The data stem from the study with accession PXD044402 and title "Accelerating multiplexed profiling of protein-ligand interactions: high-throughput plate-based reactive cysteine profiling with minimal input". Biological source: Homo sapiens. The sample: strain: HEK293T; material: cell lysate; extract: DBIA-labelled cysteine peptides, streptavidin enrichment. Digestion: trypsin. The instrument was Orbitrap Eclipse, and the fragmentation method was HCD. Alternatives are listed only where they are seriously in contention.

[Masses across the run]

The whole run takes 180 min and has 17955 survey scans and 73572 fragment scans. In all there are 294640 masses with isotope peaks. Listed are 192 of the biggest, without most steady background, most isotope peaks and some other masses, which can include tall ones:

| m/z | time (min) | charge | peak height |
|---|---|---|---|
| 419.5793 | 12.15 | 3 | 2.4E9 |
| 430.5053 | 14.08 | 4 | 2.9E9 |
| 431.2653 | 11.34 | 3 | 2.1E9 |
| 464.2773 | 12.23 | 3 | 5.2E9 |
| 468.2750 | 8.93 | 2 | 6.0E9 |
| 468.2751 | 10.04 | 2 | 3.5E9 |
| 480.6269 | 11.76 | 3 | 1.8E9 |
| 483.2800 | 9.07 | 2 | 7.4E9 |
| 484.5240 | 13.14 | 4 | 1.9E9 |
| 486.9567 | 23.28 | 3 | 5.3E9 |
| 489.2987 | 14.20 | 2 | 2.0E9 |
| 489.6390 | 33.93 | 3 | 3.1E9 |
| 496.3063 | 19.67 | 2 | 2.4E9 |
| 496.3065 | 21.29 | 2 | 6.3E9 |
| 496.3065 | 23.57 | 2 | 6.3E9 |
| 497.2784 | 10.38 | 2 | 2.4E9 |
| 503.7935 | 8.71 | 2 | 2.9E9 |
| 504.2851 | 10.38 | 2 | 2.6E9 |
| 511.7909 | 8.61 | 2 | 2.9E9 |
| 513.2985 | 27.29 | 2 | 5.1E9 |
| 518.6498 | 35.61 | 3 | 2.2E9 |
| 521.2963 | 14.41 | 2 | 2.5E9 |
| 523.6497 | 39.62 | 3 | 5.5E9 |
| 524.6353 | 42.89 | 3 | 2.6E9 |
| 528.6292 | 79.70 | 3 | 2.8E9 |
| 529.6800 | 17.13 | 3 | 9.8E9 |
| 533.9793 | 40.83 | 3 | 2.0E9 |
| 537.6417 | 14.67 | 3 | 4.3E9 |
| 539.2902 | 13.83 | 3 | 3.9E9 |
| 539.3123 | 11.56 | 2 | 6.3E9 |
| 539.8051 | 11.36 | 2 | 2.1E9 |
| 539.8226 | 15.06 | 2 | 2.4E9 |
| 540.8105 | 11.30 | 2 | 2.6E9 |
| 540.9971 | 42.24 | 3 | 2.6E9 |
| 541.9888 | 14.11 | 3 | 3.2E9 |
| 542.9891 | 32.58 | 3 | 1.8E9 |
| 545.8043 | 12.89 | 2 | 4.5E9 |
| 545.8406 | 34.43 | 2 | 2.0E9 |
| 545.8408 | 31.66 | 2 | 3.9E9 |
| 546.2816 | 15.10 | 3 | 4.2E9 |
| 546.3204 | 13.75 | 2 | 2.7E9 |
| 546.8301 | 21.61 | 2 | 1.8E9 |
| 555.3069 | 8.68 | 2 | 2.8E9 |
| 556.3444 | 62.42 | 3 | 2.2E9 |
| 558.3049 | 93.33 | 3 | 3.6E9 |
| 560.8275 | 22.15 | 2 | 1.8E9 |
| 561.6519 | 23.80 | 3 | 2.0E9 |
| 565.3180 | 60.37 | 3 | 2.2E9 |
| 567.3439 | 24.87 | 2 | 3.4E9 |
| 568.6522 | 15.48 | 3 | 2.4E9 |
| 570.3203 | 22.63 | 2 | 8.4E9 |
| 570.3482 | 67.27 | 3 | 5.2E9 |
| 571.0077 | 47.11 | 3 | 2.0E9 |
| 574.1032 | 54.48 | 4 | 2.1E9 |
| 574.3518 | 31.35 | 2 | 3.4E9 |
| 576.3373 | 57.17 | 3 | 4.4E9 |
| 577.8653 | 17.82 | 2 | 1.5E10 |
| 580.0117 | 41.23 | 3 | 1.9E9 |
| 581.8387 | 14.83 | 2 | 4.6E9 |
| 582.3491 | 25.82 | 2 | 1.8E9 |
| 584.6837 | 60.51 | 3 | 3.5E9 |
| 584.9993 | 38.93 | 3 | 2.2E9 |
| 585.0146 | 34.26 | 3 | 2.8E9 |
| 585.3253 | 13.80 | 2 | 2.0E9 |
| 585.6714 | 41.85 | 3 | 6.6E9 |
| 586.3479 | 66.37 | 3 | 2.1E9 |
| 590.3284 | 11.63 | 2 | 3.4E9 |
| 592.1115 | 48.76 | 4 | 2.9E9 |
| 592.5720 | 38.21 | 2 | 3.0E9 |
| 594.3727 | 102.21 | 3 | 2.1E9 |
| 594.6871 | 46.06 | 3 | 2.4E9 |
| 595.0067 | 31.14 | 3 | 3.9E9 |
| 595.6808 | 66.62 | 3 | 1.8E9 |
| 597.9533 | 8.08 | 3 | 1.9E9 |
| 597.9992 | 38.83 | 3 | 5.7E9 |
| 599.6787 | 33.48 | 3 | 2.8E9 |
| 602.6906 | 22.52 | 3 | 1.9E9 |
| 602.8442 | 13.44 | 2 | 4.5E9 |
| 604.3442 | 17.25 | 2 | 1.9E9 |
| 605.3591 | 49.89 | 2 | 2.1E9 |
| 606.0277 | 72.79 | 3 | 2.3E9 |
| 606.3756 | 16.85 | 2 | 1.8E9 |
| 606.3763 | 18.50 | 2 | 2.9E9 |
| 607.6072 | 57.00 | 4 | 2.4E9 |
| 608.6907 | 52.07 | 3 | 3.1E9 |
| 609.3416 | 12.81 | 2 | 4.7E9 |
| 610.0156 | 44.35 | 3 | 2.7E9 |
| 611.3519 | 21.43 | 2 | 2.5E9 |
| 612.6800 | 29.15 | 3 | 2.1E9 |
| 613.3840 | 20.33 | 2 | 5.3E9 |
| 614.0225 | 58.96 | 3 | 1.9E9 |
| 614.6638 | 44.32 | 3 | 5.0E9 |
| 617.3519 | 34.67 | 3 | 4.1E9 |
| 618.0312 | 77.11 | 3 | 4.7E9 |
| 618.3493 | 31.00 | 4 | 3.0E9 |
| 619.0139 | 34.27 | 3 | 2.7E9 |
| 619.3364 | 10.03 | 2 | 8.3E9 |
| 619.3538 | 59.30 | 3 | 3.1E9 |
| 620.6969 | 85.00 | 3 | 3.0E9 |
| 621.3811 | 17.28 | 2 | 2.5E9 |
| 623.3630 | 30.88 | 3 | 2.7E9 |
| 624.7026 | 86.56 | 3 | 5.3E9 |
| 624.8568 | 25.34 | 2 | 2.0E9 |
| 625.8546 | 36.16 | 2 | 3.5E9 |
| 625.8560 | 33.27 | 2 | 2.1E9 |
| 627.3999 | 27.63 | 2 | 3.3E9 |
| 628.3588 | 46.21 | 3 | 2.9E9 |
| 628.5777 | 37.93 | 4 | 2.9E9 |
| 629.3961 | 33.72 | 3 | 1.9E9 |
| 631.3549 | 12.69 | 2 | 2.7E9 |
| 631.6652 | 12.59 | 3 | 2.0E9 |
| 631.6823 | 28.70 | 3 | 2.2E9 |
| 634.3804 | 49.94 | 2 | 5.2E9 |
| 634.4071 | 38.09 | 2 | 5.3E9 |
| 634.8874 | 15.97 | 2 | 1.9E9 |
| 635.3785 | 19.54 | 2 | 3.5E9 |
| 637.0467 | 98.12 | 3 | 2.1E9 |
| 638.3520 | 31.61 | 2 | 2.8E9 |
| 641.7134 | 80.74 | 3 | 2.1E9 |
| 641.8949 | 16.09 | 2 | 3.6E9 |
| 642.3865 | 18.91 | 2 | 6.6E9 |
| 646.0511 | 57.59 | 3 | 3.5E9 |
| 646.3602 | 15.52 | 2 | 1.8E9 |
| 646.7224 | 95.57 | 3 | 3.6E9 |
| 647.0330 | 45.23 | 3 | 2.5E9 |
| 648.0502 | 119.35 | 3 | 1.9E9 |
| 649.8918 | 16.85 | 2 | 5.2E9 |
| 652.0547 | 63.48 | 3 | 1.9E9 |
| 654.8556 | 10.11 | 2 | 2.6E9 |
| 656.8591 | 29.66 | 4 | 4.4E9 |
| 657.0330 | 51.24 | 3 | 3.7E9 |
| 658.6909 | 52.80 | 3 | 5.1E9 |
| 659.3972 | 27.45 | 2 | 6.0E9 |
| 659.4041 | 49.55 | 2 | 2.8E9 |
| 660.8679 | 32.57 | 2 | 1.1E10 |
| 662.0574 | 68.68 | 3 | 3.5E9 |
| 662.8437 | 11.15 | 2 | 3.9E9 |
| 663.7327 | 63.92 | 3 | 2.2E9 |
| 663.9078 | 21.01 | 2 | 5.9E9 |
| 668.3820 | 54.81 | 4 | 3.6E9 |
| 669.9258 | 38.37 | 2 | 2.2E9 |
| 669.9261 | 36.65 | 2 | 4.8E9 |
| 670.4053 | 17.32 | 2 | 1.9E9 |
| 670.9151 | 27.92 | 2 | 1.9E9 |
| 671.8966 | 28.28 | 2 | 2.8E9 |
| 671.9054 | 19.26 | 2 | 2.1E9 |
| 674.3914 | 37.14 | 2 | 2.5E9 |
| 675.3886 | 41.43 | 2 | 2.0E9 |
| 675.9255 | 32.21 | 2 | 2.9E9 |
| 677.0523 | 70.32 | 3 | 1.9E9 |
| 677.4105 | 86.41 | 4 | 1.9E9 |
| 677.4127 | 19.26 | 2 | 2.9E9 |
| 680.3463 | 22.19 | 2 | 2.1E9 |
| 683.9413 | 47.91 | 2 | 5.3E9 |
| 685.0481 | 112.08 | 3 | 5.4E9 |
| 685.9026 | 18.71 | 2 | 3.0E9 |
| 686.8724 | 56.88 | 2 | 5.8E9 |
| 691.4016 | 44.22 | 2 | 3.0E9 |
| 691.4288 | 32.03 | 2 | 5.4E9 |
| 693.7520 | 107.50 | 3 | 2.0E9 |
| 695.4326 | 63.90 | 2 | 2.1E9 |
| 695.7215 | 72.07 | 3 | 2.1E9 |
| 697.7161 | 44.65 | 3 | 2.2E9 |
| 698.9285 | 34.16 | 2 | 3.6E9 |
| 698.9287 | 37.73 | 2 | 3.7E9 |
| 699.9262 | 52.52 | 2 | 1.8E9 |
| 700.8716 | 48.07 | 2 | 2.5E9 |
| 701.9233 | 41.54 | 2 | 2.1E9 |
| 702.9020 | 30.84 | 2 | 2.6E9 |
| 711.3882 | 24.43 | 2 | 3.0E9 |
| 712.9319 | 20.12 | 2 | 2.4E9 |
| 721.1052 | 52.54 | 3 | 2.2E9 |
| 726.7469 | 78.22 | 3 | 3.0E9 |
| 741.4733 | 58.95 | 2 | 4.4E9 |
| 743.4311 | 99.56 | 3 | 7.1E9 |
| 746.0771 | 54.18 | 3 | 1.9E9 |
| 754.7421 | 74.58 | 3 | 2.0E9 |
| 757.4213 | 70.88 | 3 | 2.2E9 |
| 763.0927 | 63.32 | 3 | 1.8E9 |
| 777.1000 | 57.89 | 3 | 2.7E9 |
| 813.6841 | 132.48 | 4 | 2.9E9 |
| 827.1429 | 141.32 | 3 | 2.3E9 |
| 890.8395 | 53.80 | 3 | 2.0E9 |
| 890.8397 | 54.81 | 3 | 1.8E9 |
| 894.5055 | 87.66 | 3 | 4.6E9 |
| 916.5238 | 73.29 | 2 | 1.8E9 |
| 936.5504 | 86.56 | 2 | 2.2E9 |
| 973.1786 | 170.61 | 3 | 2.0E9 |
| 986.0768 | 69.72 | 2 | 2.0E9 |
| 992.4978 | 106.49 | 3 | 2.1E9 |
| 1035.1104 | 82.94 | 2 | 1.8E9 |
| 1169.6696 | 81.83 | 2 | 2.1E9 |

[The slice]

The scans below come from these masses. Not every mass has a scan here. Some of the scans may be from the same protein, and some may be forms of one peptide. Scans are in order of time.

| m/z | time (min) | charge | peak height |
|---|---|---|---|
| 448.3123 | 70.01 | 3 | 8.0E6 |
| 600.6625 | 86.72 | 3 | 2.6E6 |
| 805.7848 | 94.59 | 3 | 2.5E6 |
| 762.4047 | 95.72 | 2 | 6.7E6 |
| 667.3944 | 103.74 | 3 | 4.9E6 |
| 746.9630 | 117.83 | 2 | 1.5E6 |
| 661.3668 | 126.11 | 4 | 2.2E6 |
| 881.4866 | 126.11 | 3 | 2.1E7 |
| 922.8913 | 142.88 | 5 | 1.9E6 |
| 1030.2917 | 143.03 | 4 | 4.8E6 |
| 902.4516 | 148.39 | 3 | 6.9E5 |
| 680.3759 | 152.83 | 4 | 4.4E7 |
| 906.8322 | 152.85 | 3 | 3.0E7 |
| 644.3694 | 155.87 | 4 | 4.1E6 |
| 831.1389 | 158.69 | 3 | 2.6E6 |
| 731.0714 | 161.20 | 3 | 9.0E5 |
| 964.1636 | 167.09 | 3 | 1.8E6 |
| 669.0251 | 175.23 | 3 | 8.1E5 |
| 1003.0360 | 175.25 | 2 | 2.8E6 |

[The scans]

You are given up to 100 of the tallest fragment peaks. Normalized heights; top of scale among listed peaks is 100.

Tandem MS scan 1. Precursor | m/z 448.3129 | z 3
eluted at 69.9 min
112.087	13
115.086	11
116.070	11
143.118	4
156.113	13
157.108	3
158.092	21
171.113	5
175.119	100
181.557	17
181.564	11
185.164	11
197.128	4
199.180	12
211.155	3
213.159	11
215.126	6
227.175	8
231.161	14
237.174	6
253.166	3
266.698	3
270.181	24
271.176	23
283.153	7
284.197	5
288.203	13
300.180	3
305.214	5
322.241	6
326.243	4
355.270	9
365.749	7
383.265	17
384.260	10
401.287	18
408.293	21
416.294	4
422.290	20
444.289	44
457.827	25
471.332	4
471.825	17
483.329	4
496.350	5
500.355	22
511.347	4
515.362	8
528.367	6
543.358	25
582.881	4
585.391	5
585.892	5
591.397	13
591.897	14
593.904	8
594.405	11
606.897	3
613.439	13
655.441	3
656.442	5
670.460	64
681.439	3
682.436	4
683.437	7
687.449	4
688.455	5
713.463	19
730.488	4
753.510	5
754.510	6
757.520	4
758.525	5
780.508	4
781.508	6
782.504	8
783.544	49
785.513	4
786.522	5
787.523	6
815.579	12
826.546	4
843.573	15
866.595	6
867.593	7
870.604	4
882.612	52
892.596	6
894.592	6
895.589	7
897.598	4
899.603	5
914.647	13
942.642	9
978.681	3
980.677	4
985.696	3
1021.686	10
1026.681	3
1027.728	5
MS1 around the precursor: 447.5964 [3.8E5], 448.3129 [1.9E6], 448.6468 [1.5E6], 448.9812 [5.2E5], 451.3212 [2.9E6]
Candidates, best first: {"(+304.21)-RVLGLVLLR": "near certain"}
Source protein: Small nuclear ribonucleoprotein-associated proteins B and B' (SNRPB, P14678) (or a close relative)
Fragment annotation:
mz,ion
112.087,imm(R-NH3)
143.118,int(LG-CO)
157.108,y1-H2O
158.092,y1-NH3
171.113,int(LG)
175.119,y1
185.164,int(VL-CO)
199.180,int(LL-CO)
213.159,int(VL)
227.175,int(LL)
231.161,b1^2
270.181,int(VLG)
271.176,y2-NH3
284.197,int(LGL)
288.203,y2
305.214,whole tag
326.243,int(LVL)
365.749,b4^2
383.265,int(VLGL)
384.260,y3-NH3
401.287,y3
422.290,b5^2
471.825,b6^2
483.329,y4-NH3
500.355,y4
528.367,b7^2
543.358,b2-NH3
613.439,y5
656.442,b3-NH3
670.460,y6
713.463,b4-NH3
730.488,b4
783.544,y7
815.579,a5
826.546,b5-NH3
843.573,b5
882.612,y8
914.647,a6
942.642,b6

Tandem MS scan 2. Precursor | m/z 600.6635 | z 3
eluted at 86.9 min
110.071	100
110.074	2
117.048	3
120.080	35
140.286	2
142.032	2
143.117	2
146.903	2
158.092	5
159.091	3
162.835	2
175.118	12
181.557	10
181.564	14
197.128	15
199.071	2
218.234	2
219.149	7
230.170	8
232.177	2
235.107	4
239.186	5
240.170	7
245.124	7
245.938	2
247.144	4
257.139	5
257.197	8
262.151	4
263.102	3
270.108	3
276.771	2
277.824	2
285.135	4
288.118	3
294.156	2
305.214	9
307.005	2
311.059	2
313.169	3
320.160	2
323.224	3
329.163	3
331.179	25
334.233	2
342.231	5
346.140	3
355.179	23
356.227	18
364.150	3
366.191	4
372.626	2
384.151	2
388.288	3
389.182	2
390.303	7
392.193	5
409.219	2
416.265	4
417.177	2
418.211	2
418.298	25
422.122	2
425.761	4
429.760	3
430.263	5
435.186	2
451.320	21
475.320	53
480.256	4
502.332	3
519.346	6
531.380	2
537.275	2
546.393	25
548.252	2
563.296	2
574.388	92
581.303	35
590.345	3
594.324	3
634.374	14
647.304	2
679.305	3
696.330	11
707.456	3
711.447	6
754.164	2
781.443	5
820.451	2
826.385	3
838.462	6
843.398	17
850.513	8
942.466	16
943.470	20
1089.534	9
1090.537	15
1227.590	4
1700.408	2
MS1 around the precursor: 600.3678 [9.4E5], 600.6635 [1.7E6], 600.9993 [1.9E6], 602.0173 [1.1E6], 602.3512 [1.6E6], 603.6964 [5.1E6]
Candidates, best first: {"(+304.21)-IGVHFVFDTAFSR": "near certain"}
Source protein: Cytosolic iron-sulfur assembly component 3 (CIAO3, Q9H6Q4)
Fragment annotation:
mz,ion
110.071,imm(H)
120.080,imm(F)
158.092,y1-NH3
175.118,y1
219.149,int(FV-CO)
235.107,int(FS)
245.124,y2-NH3
247.144,int(FV)
257.139,int(HF-CO)
262.151,y2
263.102,int(FD)
270.108,int(DTA-H2O)
285.135,int(HF)
288.118,int(DTA)
294.156,int(GVH)
305.214,whole tag
320.160,int(TAF)
346.140,int(FDT-H2O)
356.227,b4^2
364.150,int(FDT)
390.303,a1
392.193,y3-NH3
409.219,y3
418.298,b1
429.760,b5^2
435.186,int(FDTA)
475.320,b2
480.256,y4
546.393,a3
563.296,y5-H2O
574.388,b3
581.303,y5
679.305,y6-NH3
696.330,y6
711.447,b4
843.398,y7
942.466,y8
1089.534,y9

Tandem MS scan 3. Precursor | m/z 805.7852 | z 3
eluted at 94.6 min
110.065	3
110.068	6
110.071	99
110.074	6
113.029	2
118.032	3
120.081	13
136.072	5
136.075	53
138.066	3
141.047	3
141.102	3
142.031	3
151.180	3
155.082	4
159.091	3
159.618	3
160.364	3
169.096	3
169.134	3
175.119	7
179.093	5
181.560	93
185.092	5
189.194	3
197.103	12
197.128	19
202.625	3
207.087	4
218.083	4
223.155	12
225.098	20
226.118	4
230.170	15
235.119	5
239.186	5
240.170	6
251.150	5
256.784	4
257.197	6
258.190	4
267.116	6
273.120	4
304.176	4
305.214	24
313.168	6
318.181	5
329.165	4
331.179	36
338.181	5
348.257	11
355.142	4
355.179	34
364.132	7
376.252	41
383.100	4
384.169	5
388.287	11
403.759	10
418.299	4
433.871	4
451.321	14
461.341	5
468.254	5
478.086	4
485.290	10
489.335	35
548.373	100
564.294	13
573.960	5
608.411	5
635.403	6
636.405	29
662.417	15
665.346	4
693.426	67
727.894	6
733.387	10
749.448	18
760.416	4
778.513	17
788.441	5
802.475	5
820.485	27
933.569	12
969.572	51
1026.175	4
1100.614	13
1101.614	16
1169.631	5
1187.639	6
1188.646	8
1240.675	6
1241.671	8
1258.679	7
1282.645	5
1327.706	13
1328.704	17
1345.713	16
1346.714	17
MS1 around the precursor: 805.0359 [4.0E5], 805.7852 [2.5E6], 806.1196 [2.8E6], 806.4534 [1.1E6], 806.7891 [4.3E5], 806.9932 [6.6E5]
Candidates, best first: {"(+304.21)-ALFGLYMSASHIASNPK(+304.21)": "near certain"}
Source protein: ER membrane protein complex subunit 2 (EMC2, Q15006)
Fragment annotation:
mz,ion
110.071,imm(H)
120.081,imm(F)
136.075,imm(Y)
197.103,int(SH-CO)
207.087,int(SH-H2O)
223.155,int(HI-CO)
225.098,int(SH)
251.150,int(HI)
273.120,int(ASN)
305.214,whole tag
318.181,int(LFG)
338.181,int(SHI)
348.257,a1
376.252,b1
451.321,y1
461.341,a2
489.335,b2
548.373,y2
608.411,a3
636.405,b3
662.417,y3
693.426,b4
749.448,y4
802.475,y5-H2O
820.485,y5
933.569,y6
969.572,b6
1100.614,b7
1101.614,b7 iso1
1169.631,b8-H2O
1187.639,b8
1188.646,b8 iso1
1240.675,b9-H2O
1241.671,b9-H2O iso1
1258.679,b9
1327.706,b10-H2O
1328.704,b10-H2O iso1
1345.713,b10
1346.714,b10 iso1

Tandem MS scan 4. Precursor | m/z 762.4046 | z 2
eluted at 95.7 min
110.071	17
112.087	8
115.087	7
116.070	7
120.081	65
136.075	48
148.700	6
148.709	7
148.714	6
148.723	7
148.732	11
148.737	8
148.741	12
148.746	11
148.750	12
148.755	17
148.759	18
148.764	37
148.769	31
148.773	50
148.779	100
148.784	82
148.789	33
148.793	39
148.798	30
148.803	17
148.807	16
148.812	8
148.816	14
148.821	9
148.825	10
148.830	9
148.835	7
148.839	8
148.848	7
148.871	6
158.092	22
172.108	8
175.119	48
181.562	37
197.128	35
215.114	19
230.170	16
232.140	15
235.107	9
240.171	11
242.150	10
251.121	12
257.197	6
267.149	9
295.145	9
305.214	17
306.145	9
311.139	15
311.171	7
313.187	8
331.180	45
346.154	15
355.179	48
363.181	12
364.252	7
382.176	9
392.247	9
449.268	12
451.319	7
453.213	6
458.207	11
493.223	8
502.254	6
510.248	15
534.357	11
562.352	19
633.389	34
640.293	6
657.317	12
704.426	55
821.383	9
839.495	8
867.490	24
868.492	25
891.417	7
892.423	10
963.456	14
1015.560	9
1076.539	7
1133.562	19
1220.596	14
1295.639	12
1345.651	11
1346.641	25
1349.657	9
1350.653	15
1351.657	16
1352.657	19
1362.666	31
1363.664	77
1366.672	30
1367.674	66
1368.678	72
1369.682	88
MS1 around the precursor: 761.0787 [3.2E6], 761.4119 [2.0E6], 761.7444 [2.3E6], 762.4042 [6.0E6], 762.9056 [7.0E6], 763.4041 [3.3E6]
Candidates, best first: {"(+304.21)-SGLAAYFFMGR": "near certain"}
Source protein: CKLF-like MARVEL transmembrane domain-containing protein 6 (CMTM6, Q9NX76)
Fragment annotation:
mz,ion
112.087,imm(R-NH3)
120.081,imm(F)
136.075,imm(Y)
158.092,y1-NH3
175.119,y1
215.114,y2-NH3
232.140,y2
242.150,int(GLA)
305.214,whole tag
306.145,int(AAY)
313.187,int(GLAA)
346.154,y3-NH3
363.181,y3
364.252,a1
382.176,int(AYF)
392.247,b1
449.268,b2
453.213,int(AAYF)
458.207,int(YFF)
493.223,y4-NH3
510.248,y4
534.357,a3
562.352,b3
633.389,b4
640.293,y5-NH3
657.317,y5
704.426,b5
839.495,a6
867.490,b6
868.492,b6 iso1
891.417,y7

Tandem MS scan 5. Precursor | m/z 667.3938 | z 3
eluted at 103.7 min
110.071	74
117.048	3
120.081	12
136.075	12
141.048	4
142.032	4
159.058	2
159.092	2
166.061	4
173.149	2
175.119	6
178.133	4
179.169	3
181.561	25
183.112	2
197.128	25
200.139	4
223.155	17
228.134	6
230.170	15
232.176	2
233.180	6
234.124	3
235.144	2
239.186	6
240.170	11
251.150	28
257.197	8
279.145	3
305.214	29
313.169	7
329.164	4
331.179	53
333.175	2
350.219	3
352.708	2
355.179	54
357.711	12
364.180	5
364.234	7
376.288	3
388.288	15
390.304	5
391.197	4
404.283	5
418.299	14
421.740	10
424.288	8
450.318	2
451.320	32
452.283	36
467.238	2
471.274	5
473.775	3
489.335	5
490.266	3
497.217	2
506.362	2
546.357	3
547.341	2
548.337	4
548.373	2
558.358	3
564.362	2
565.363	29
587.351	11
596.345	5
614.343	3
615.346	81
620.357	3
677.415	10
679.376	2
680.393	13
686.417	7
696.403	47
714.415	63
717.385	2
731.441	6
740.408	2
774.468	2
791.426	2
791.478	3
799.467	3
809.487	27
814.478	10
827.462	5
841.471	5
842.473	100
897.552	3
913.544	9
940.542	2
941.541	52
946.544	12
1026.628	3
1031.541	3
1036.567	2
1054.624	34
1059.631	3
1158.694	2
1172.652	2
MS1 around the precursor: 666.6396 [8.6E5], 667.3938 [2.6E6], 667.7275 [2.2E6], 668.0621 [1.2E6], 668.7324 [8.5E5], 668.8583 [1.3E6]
Candidates, best first: {"(+304.21)-FYVQVLHLMNK(+304.21)": "near certain"}
Source protein: RNA-binding region-containing protein 3 (RNPC3, Q96LT9)
Fragment annotation:
mz,ion
110.071,imm(H)
120.081,imm(F)
136.075,imm(Y)
200.139,int(VQ-CO)
223.155,int(LH-CO)
228.134,int(VQ)
251.150,int(LH)
305.214,whole tag
350.219,int(VLH)
364.234,int(LHL)
391.197,int(YVQ)
424.288,a1
451.320,y1
452.283,b1
473.775,y5^2
490.266,int(YVQV)
548.337,y2-NH3
565.363,y2
587.351,a2
596.345,b7^2
615.346,b2
679.376,y3-NH3
686.417,a3
696.403,y3
714.415,b3
791.478,y4-H2O
809.487,y4
814.478,a4
842.473,b4
913.544,a5
941.541,b5
946.544,y5
1026.628,a6
1054.624,b6
1059.631,y6
1158.694,y7

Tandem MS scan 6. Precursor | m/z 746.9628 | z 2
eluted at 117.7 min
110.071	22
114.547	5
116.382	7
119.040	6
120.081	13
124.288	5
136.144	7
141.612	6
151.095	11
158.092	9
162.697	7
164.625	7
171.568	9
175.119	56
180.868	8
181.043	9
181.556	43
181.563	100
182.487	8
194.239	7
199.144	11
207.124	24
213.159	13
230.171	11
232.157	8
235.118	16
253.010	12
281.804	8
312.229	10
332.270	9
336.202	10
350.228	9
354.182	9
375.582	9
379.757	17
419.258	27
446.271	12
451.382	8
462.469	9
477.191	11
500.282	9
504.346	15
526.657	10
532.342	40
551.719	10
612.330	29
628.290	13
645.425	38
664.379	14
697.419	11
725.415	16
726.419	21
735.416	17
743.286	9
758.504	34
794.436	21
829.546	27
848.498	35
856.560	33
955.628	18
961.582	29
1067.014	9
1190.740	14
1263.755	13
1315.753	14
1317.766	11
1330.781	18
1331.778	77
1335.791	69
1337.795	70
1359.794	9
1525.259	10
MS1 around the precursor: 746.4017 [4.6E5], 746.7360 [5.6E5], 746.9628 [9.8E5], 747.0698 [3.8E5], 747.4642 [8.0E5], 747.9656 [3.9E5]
Candidates, best first: {"(+304.21)-NIILAFAGTLR": "near certain"}
Source protein: Glycogen debranching enzyme (AGL, P35573)
Fragment annotation:
mz,ion
120.081,imm(F)
158.092,y1-NH3
175.119,y1
419.258,b1
446.271,y4
500.282,y5-NH3
504.346,a2
532.342,b2
645.425,b3
664.379,y6
735.416,y7
758.504,b4
829.546,b5
848.498,y8
961.582,y9

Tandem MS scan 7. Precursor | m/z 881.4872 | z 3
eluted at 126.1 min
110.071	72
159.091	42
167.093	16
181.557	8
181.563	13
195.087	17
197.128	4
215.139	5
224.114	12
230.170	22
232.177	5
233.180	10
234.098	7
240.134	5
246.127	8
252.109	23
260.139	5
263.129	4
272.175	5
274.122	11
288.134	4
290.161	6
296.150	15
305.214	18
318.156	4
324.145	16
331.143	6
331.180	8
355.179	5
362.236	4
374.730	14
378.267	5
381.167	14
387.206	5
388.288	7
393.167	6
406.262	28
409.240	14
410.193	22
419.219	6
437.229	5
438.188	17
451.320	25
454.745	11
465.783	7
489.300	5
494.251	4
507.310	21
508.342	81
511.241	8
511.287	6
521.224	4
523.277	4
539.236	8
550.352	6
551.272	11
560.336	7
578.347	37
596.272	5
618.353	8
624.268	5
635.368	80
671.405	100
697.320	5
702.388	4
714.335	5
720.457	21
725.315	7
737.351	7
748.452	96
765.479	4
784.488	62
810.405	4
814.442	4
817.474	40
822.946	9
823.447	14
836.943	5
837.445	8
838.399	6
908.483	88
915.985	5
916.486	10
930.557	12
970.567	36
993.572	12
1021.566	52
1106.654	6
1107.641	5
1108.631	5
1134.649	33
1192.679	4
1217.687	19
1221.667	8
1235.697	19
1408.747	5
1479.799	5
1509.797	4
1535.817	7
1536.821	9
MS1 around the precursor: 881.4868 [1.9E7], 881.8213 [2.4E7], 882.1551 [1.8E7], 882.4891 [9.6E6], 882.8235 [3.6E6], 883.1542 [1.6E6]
Candidates, best first: {"(+304.21)-TTAGLC(+57.02)LLTWGGHWLYGK(+304.21)": "near certain"}
Source protein: Acylglycerol kinase, mitochondrial (AGK, Q53H12)
Fragment annotation:
mz,ion
110.071,imm(H)
159.091,imm(W)
167.093,int(GH-CO)
195.087,int(GH)
197.128,int(LT-H2O)
215.139,int(LT)
246.127,int(LC(+57.02)-CO)
252.109,int(GGH)
260.139,int(TW-CO)
274.122,int(LC(+57.02))
288.134,int(TW)
296.150,int(HW-CO)
305.214,whole tag
324.145,int(HW)
331.143,int(GLC(+57.02))
378.267,a1
381.167,int(GHW)
387.206,int(LC(+57.02)L)
406.262,b1
437.229,int(HWL)
438.188,int(WGGH)
451.320,y1
489.300,b2-H2O
494.251,int(GHWL)
507.310,b2
508.342,y2
550.352,a3
560.336,b3-H2O
578.347,b3
635.368,b4
671.405,y3
720.457,a5
748.452,b5
784.488,y4
836.943,b13^2
837.445,b13^2 iso1
908.483,b6
970.567,y5
993.572,a7
1021.566,b7
1106.654,a8
1134.649,b8
1217.687,b9-H2O
1221.667,y8
1235.697,b9
1535.817,b12
1536.821,b12 iso1

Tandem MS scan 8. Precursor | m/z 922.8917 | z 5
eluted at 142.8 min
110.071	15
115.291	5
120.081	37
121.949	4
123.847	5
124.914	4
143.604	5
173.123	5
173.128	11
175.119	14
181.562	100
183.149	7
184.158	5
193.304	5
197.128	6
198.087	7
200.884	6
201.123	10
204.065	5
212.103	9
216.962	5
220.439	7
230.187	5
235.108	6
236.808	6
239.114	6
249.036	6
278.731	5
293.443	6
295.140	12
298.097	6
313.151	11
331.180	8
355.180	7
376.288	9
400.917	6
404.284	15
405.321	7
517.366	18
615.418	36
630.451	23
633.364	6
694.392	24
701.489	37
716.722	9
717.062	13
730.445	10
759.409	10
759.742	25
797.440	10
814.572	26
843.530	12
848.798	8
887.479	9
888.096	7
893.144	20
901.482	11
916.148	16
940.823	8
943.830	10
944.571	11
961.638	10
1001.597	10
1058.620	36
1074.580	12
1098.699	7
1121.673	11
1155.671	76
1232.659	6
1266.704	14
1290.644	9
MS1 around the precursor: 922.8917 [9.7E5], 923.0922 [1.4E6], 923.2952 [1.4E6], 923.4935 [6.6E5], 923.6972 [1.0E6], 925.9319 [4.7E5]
Candidates, best first: {"(+304.21)-VLLALFC(+57.02)HEPC(+57.02)RPLHQLATDSTFSLDQPGGTLDLTLIR at M+1": "very likely"}
Source protein: Transcription intermediary factor 1-beta (TRIM28, Q13263)
Fragment annotation:
mz,ion
110.071,imm(H)
120.081,imm(F)
173.128,int(SL-CO)
175.119,y1
201.123,int(SL)
212.103,int(PGG)
235.108,int(FS)
298.097,int(C(+57.02)H)
313.151,int(PGGT)
376.288,a1
404.284,b1
517.366,b2
615.418,y5
630.451,b3
633.364,y12-H2O^2
694.392,b9^2
701.489,b4
716.722,b15^3
717.062,b15^3 iso1
730.445,y6
759.409,b16^3
759.742,b16^3 iso1
814.572,b5
843.530,y7
944.571,y8
961.638,b6
1001.597,y9
1058.620,y10
1074.580,b15^2
1121.673,b7
1155.671,y11
1266.704,y12-NH3

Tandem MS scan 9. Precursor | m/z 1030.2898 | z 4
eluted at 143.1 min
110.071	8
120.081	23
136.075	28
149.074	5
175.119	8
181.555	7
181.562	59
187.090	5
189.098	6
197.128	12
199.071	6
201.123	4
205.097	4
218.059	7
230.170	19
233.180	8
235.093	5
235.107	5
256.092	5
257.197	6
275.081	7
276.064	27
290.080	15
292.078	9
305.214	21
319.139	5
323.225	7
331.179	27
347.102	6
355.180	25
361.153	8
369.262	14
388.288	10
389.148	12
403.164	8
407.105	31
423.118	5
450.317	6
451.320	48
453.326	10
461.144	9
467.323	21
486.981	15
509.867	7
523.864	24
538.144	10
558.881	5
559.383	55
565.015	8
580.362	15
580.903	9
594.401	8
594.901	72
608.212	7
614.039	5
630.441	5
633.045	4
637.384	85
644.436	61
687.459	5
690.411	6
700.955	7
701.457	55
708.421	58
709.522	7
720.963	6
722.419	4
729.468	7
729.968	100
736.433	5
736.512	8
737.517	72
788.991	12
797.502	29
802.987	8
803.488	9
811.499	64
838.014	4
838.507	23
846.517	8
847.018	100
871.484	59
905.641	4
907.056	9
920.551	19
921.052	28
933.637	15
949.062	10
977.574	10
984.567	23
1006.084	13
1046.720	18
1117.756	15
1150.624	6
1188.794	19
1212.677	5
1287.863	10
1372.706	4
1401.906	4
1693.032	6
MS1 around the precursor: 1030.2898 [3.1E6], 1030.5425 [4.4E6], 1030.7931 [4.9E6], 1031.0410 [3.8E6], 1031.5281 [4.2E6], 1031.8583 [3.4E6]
Candidates, best first: {"(+304.21)-K(+304.21)PVIAAVNGYAFGGGC(+57.02)ELAMMC(+57.02)DIIYAGEK(+304.21)": "near certain"}
Source protein: Enoyl-CoA hydratase, mitochondrial (ECHS1, P30084)
Fragment annotation:
mz,ion
120.081,imm(F)
136.075,imm(Y)
197.128,int(PV)
205.097,int(FG)
218.059,int(GC(+57.02))
235.107,int(YA)
275.081,int(GGC(+57.02))
276.064,int(C(+57.02)D)
290.080,int(C(+57.02)E)
292.078,int(MC(+57.02))
305.214,whole tag
319.139,int(FGGG)
347.102,int(GC(+57.02)E)
369.262,b1^2
389.148,int(C(+57.02)DI)
403.164,int(C(+57.02)EL)
407.105,int(MC(+57.02)D)
423.118,int(MMC(+57.02))
451.320,y1
467.323,b3^2
523.864,b4^2
538.144,int(MMC(+57.02)D)
559.383,b5^2
580.362,y2
594.901,b6^2
637.384,y3
644.436,b7^2
690.411,y4-H2O
701.457,b8^2
708.421,y4
709.522,a1
720.963,b9-H2O^2
729.968,b9^2
737.517,b1
802.987,b10-NH3^2
803.488,b10-NH3^2 iso1
811.499,b10^2
838.014,b11-H2O^2
838.507,b11-NH3^2
847.018,b11^2
871.484,y5
905.641,a3
920.551,b12^2
921.052,b12^2 iso1
933.637,b3
949.062,b13^2
977.574,b14^2
984.567,y6
1006.084,b15^2
1046.720,b4
1117.756,b5
1150.624,b17^2
1188.794,b6
1212.677,y8
1287.863,b7
1372.706,y9
1401.906,b8
1693.032,b11

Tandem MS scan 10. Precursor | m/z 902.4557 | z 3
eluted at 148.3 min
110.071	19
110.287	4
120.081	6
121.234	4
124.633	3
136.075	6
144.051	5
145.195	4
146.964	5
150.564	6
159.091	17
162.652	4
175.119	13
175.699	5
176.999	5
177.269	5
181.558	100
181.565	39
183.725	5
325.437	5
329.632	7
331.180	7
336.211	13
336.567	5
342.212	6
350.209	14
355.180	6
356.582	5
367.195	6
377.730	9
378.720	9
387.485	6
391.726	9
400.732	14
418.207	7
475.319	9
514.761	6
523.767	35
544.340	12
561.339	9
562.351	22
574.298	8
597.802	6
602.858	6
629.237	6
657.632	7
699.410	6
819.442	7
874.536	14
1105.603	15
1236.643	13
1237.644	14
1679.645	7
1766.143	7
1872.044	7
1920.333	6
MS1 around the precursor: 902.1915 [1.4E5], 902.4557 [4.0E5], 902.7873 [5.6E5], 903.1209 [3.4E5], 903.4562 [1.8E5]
Candidates, best first: {"(+304.21)-LGSHTMDFFEMC(+57.02)ASLITTLAR": "near certain"}
Source protein: 5'-AMP-activated protein kinase catalytic subunit alpha-2 (PRKAA2, P54646)
Fragment annotation:
mz,ion
110.071,imm(H)
120.081,imm(F)
175.119,y1
342.212,y3-NH3
350.209,b4^2
391.726,b5-H2O^2
400.732,b5^2
475.319,b2
514.761,b7-H2O^2
523.767,b7^2
544.340,b3-H2O
561.339,y5
562.351,b3
699.410,b4
874.536,y8
1105.603,y10
1236.643,y11
1237.644,y11 iso1

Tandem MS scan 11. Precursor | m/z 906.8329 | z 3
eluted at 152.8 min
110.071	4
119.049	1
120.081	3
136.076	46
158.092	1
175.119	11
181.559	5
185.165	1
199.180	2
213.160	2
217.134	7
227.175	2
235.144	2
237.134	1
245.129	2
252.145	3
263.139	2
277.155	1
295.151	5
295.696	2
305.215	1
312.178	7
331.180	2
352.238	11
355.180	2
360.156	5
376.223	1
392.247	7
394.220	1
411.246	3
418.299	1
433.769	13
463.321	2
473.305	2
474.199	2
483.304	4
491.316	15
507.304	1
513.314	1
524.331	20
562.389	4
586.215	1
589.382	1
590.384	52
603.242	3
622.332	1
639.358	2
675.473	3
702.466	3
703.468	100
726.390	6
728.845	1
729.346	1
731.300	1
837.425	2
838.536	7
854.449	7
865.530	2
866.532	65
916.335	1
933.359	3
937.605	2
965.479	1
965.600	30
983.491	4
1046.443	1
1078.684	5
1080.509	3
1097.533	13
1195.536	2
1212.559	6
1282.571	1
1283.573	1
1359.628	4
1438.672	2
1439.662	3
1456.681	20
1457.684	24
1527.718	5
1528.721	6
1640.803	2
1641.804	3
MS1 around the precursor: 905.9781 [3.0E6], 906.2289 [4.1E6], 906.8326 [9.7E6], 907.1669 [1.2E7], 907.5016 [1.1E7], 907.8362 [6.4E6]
Candidates, best first: {"(+304.21)-SVVLYVILAPFDNEQSDLVHR": "near certain"}
Source protein: 26S proteasome non-ATPase regulatory subunit 12 (PSMD12, O00232)
Fragment annotation:
mz,ion
110.071,imm(H)
120.081,imm(F)
136.076,imm(Y)
158.092,y1-NH3
175.119,y1
185.165,int(VL-CO)
199.180,int(IL-CO)
213.160,int(VL)
217.134,int(PF-CO)
227.175,int(IL)
235.144,int(YV-CO)
237.134,int(VH)
245.129,int(PF)
263.139,int(YV)
277.155,int(LY)
295.151,y2-NH3
305.215,whole tag
312.178,y2
360.156,int(PFD)
376.223,int(VLY)
392.247,b1
394.220,y3-NH3
411.246,y3
463.321,a2
473.305,b2-H2O
474.199,int(PFDN)
491.316,b2
507.304,y4-NH3
524.331,y4
562.389,a3
590.384,b3
603.242,int(PFDNE)
622.332,y5-NH3
639.358,y5
675.473,a4
703.468,b4
726.390,y6
728.845,y12^2
729.346,y12^2 iso1
731.300,int(PFDNEQ)
837.425,y7-NH3
838.536,a5
854.449,y7
866.532,b5
937.605,a6
965.479,y8-H2O
965.600,b6
983.491,y8
1078.684,b7
1080.509,y9-NH3
1097.533,y9
1195.536,y10-NH3
1212.559,y10
1359.628,y11
1438.672,y12-H2O
1439.662,y12-NH3
1456.681,y12
1457.684,y12 iso1
1527.718,y13
1528.721,y13 iso1
1640.803,y14
1641.804,y14 iso1

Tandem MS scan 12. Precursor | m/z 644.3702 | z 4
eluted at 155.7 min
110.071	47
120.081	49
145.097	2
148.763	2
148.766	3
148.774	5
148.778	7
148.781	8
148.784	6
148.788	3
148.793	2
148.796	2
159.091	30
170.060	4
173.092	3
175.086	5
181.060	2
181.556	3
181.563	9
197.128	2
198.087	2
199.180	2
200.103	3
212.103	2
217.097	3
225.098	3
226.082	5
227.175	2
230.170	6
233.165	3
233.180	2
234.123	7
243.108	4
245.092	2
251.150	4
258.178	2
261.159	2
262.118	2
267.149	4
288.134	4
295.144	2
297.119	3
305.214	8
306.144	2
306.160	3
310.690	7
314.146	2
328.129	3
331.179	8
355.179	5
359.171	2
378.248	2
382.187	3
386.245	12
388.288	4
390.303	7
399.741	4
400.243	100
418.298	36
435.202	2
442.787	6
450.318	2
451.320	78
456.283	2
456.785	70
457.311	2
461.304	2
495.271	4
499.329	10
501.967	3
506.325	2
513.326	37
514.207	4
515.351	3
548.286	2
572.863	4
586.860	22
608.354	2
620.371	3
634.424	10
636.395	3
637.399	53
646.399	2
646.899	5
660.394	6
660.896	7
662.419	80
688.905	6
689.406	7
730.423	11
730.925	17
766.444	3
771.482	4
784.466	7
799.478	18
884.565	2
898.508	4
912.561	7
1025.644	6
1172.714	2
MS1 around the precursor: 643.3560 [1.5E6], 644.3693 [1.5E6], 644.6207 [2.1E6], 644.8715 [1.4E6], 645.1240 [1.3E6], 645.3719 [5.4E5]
Candidates, best first: {"(+304.21)-LPFHLIFFGTAQNFWK(+304.21)": "near certain"}
Source protein: Kinetochore-associated protein 1 (KNTC1, P50748)
Fragment annotation:
mz,ion
110.071,imm(H)
120.081,imm(F)
145.097,int(TA-CO)
159.091,imm(W)
173.092,int(TA)
199.180,int(LI-CO)
200.103,int(AQ)
227.175,int(LI)
233.165,int(IF-CO)
234.123,int(NF-CO)
243.108,int(QN)
251.150,int(HL)
261.159,int(IF)
262.118,int(NF)
267.149,int(FF-CO)
288.134,int(FGT-H2O)
295.144,int(FF)
305.214,whole tag
306.144,int(FGT)
310.690,y2-NH3^2
314.146,int(AQN)
382.187,int(PFH)
390.303,a1
400.243,b4^2
418.298,b1
451.320,y1
456.785,b5^2
495.271,int(PFHL)
513.326,b6^2
515.351,b2
586.860,b7^2
608.354,int(PFHLI)
620.371,y2-NH3
634.424,a3
637.399,y2
660.394,b8^2
660.896,b8^2 iso1
662.419,b3
688.905,b9^2
689.406,b9^2 iso1
730.423,b10-H2O^2
730.925,b10-H2O^2 iso1
771.482,a4
784.466,y3
799.478,b4
884.565,a5
898.508,y4
912.561,b5
1025.644,b6
1172.714,b7

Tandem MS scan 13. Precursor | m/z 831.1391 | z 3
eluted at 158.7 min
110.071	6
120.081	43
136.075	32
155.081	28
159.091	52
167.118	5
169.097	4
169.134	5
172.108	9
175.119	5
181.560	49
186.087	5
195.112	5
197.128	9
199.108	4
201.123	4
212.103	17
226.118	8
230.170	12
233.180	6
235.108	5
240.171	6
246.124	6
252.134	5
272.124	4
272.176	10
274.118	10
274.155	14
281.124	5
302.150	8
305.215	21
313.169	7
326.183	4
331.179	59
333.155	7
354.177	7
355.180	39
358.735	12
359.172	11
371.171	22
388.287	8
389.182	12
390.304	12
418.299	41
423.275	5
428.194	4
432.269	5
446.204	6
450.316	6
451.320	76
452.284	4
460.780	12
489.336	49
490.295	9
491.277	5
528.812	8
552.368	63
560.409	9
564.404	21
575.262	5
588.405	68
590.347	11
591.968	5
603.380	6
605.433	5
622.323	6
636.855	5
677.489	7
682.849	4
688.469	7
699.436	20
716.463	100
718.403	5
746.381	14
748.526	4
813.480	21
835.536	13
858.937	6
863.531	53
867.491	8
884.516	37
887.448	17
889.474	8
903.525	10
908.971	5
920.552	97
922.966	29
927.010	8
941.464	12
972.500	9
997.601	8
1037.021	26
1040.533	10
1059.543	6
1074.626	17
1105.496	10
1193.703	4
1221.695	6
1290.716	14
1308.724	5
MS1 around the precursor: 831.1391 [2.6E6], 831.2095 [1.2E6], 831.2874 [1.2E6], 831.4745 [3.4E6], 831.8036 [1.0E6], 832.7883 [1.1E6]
Candidates, best first: {"(+304.21)-IAVQFGPGFSWIANFTK(+304.21)": "near certain"}
Source protein: Lysosome-associated membrane glycoprotein 2 (LAMP2, P13473)
Fragment annotation:
mz,ion
120.081,imm(F)
155.081,int(GP)
159.091,imm(W)
186.087,int(AN)
212.103,int(GPG)
235.108,int(FS)
246.124,int(SW-CO)
274.118,int(SW)
302.150,int(FGP)
305.215,whole tag
333.155,int(QFG)
359.172,int(FGPG)
389.182,int(PGFS)
390.304,a1
418.299,b1
451.320,y1
489.336,b2
490.295,y6-H2O^2
552.368,y2
560.409,a3
575.262,int(PGFSW)
588.405,b3
688.469,a4
699.436,y3
716.463,b4
813.480,y4
835.536,a5
863.531,b5
867.491,y5-NH3
884.516,y5
903.525,b6-NH3
920.552,b6
997.601,y6
1074.626,b8
1193.703,a9
1221.695,b9
1290.716,b10-H2O
1308.724,b10

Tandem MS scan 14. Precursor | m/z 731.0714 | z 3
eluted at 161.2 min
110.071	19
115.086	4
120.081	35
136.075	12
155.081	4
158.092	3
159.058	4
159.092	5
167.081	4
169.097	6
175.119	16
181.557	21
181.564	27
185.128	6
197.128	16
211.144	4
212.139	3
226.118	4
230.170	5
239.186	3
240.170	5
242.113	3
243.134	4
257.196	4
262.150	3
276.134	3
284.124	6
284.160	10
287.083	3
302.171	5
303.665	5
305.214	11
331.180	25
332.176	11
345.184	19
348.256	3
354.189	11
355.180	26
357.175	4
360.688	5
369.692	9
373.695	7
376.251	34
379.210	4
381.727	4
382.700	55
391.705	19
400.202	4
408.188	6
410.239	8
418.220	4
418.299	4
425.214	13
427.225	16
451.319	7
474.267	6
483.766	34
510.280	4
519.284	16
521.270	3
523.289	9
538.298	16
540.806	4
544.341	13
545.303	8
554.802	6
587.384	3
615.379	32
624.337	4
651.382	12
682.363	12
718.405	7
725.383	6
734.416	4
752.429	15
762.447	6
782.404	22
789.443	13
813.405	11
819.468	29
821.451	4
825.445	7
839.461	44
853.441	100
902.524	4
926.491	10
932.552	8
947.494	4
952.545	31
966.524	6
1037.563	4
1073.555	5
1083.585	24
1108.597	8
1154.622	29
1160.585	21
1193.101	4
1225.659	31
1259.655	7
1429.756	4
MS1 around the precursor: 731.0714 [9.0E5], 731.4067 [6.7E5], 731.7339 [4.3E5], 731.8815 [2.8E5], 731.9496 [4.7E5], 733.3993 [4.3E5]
Candidates, best first: {"(+304.21)-APAAFGLVSFLMHAGLER": "near certain"}
Source protein: Zinc transporter ZIP9 (SLC39A9, Q9NUM3)
Fragment annotation:
mz,ion
110.071,imm(H)
120.081,imm(F)
158.092,y1-NH3
175.119,y1
276.134,int(AFG)
305.214,whole tag
348.256,a1
376.251,b1
379.210,int(HAGL)
474.267,y4
544.341,b3
545.303,y5
587.384,a4
615.379,b4
682.363,y6
762.447,b5
813.405,y7
819.468,b6
926.491,y8
932.552,b7
1073.555,y9
1160.585,y10
1259.655,y11
1429.756,y13
Probably co-isolated: (+304.21)-AM(+15.99)TTGAIAAMLSTILYSR/3 at m/z 731.06, with y2 262.150, y3 425.214, b2 523.289, y4 538.298, b3 624.337, y5 651.382, b4 725.383, y6 752.429, b5 782.404, y7 839.461, b6 853.441, y8 952.545, b7 966.524, b8 1037.563, y9 1083.585, b9 1108.597, y10 1154.622, y11 1225.659

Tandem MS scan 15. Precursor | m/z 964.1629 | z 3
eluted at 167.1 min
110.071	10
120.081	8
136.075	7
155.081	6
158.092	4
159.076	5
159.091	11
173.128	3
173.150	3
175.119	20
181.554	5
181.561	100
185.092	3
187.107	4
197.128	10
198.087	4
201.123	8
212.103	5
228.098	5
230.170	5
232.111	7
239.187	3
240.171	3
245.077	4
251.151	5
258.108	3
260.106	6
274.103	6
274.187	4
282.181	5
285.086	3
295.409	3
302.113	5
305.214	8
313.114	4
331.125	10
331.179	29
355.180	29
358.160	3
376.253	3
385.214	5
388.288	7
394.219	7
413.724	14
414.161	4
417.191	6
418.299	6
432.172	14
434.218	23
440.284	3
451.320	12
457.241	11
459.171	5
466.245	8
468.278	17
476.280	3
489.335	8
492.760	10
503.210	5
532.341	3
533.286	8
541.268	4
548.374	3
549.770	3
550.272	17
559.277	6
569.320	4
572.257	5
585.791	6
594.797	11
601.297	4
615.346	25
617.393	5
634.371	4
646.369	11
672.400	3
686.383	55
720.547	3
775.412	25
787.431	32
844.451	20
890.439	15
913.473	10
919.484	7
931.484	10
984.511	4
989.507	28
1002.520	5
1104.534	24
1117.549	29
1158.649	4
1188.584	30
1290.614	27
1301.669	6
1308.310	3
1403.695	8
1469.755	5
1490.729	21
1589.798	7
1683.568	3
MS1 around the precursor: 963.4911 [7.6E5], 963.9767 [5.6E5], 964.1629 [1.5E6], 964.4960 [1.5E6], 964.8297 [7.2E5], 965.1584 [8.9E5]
Candidates, best first: {"(+304.21)-YFATGSADALVSLWDVDELVC(+57.02)VR": "near certain"}
Source protein: THO complex subunit 3 (THOC3, Q96J01)
Fragment annotation:
mz,ion
120.081,imm(F)
136.075,imm(Y)
158.092,y1-NH3
159.076,int(TG)
159.091,imm(W)
173.128,int(SL-CO)
175.119,y1
187.107,int(VS)
201.123,int(SL)
232.111,int(VC(+57.02)-CO)
245.077,int(DE)
258.108,int(ADA)
260.106,int(VC(+57.02))
274.103,int(SAD)
274.187,y2
302.113,int(WD)
305.214,whole tag
331.125,int(GSAD)
358.160,int(DEL)
417.191,y3-NH3
434.218,y3
440.284,a1
459.171,int(DVDE)
468.278,b1
533.286,y4
615.346,b2
646.369,y5
686.383,b3
775.412,y6
787.431,b4
844.451,b5
890.439,y7
913.473,b6-H2O
931.484,b6
984.511,b7-H2O
989.507,y8
1002.520,b7
1104.534,y9
1117.549,b8
1188.584,b9
1290.614,y10
1301.669,b10
1403.695,y11
1469.755,b12-H2O
1490.729,y12
1589.798,y13

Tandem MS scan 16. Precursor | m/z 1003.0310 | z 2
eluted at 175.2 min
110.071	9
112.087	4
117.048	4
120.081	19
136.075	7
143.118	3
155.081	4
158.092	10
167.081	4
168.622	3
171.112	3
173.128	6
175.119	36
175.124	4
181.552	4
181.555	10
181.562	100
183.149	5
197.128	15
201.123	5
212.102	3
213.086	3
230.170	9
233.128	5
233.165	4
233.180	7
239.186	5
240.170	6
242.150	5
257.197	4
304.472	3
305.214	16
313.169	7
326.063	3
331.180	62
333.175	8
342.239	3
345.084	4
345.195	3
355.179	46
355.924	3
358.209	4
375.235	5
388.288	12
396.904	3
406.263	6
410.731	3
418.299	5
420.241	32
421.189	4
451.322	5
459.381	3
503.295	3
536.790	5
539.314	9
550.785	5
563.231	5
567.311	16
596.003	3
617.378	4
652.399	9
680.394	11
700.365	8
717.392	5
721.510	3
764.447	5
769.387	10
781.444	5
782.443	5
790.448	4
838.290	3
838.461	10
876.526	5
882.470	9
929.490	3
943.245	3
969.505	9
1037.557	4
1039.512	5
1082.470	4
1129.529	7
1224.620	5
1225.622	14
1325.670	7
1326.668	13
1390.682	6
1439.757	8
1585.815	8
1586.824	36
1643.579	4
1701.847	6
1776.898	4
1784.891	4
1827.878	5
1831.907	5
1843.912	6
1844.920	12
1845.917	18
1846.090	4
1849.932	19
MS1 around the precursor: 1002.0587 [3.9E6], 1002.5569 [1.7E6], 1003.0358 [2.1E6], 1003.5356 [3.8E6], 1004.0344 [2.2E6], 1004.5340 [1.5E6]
Candidates, best first: {"(+304.21)-DFLTGMC(+57.02)LFLQSLR": "near certain"}
Source protein: Mannose-1-phosphate guanylyltransferase catalytic subunit beta (GMPPB, Q9Y5P6)
Fragment annotation:
mz,ion
112.087,imm(R-NH3)
120.081,imm(F)
158.092,y1-NH3
175.119,y1
305.214,whole tag
358.209,y3-NH3
375.235,y3
420.241,b1
421.189,int(C(+57.02)LF)
503.295,y4
539.314,a2
567.311,b2
652.399,a3
680.394,b3
781.444,b4
782.443,b4 iso1
838.461,b5
876.526,y7
969.505,b6
1129.529,b7
1224.620,y10
1325.670,y11
1585.815,y13

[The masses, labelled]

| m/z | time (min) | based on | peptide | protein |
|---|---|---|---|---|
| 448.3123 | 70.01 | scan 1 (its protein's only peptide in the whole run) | (+304.21)-RVLGLVLLR | SNRPB (or a close relative) (rests on one peptide) |
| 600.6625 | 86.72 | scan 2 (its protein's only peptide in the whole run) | (+304.21)-IGVHFVFDTAFSR | CIAO3 (rests on one peptide) |
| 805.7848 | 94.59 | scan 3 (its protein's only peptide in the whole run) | (+304.21)-ALFGLYMSASHIASNPK(+304.21) | EMC2 (rests on one peptide) |
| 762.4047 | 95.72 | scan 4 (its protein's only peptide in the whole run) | (+304.21)-SGLAAYFFMGR | CMTM6 (rests on one peptide) |
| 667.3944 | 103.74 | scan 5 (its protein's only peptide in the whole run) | (+304.21)-FYVQVLHLMNK(+304.21) | RNPC3 (rests on one peptide) |
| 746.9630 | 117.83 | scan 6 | (+304.21)-NIILAFAGTLR | AGL |
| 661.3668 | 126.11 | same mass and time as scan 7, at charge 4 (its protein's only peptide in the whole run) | (+304.21)-TTAGLC(+57.02)LLTWGGHWLYGK(+304.21) | AGK (rests on one peptide) |
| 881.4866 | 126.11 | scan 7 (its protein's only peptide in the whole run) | (+304.21)-TTAGLC(+57.02)LLTWGGHWLYGK(+304.21) | AGK (rests on one peptide) |
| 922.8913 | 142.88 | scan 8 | (+304.21)-VLLALFC(+57.02)HEPC(+57.02)RPLHQLATDSTFSLDQPGGTLDLTLIR at M+1 | TRIM28 |
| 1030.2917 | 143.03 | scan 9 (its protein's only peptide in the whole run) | (+304.21)-K(+304.21)PVIAAVNGYAFGGGC(+57.02)ELAMMC(+57.02)DIIYAGEK(+304.21) | ECHS1 (rests on one peptide) |
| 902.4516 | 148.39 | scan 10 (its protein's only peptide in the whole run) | (+304.21)-LGSHTMDFFEMC(+57.02)ASLITTLAR | PRKAA2 (rests on one peptide) |
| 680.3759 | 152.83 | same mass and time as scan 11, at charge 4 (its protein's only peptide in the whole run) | (+304.21)-SVVLYVILAPFDNEQSDLVHR | PSMD12 (rests on one peptide) |
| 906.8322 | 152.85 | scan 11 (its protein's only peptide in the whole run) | (+304.21)-SVVLYVILAPFDNEQSDLVHR | PSMD12 (rests on one peptide) |
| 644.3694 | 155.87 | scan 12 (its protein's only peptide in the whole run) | (+304.21)-LPFHLIFFGTAQNFWK(+304.21) | KNTC1 (rests on one peptide) |
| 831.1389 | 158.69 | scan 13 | (+304.21)-IAVQFGPGFSWIANFTK(+304.21) | LAMP2 |
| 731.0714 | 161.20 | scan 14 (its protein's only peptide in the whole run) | (+304.21)-APAAFGLVSFLMHAGLER | SLC39A9 (rests on one peptide) |
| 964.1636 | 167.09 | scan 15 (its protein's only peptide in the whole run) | (+304.21)-YFATGSADALVSLWDVDELVC(+57.02)VR | THOC3 (rests on one peptide) |
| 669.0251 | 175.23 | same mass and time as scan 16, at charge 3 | (+304.21)-DFLTGMC(+57.02)LFLQSLR | GMPPB |
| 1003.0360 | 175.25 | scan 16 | (+304.21)-DFLTGMC(+57.02)LFLQSLR | GMPPB |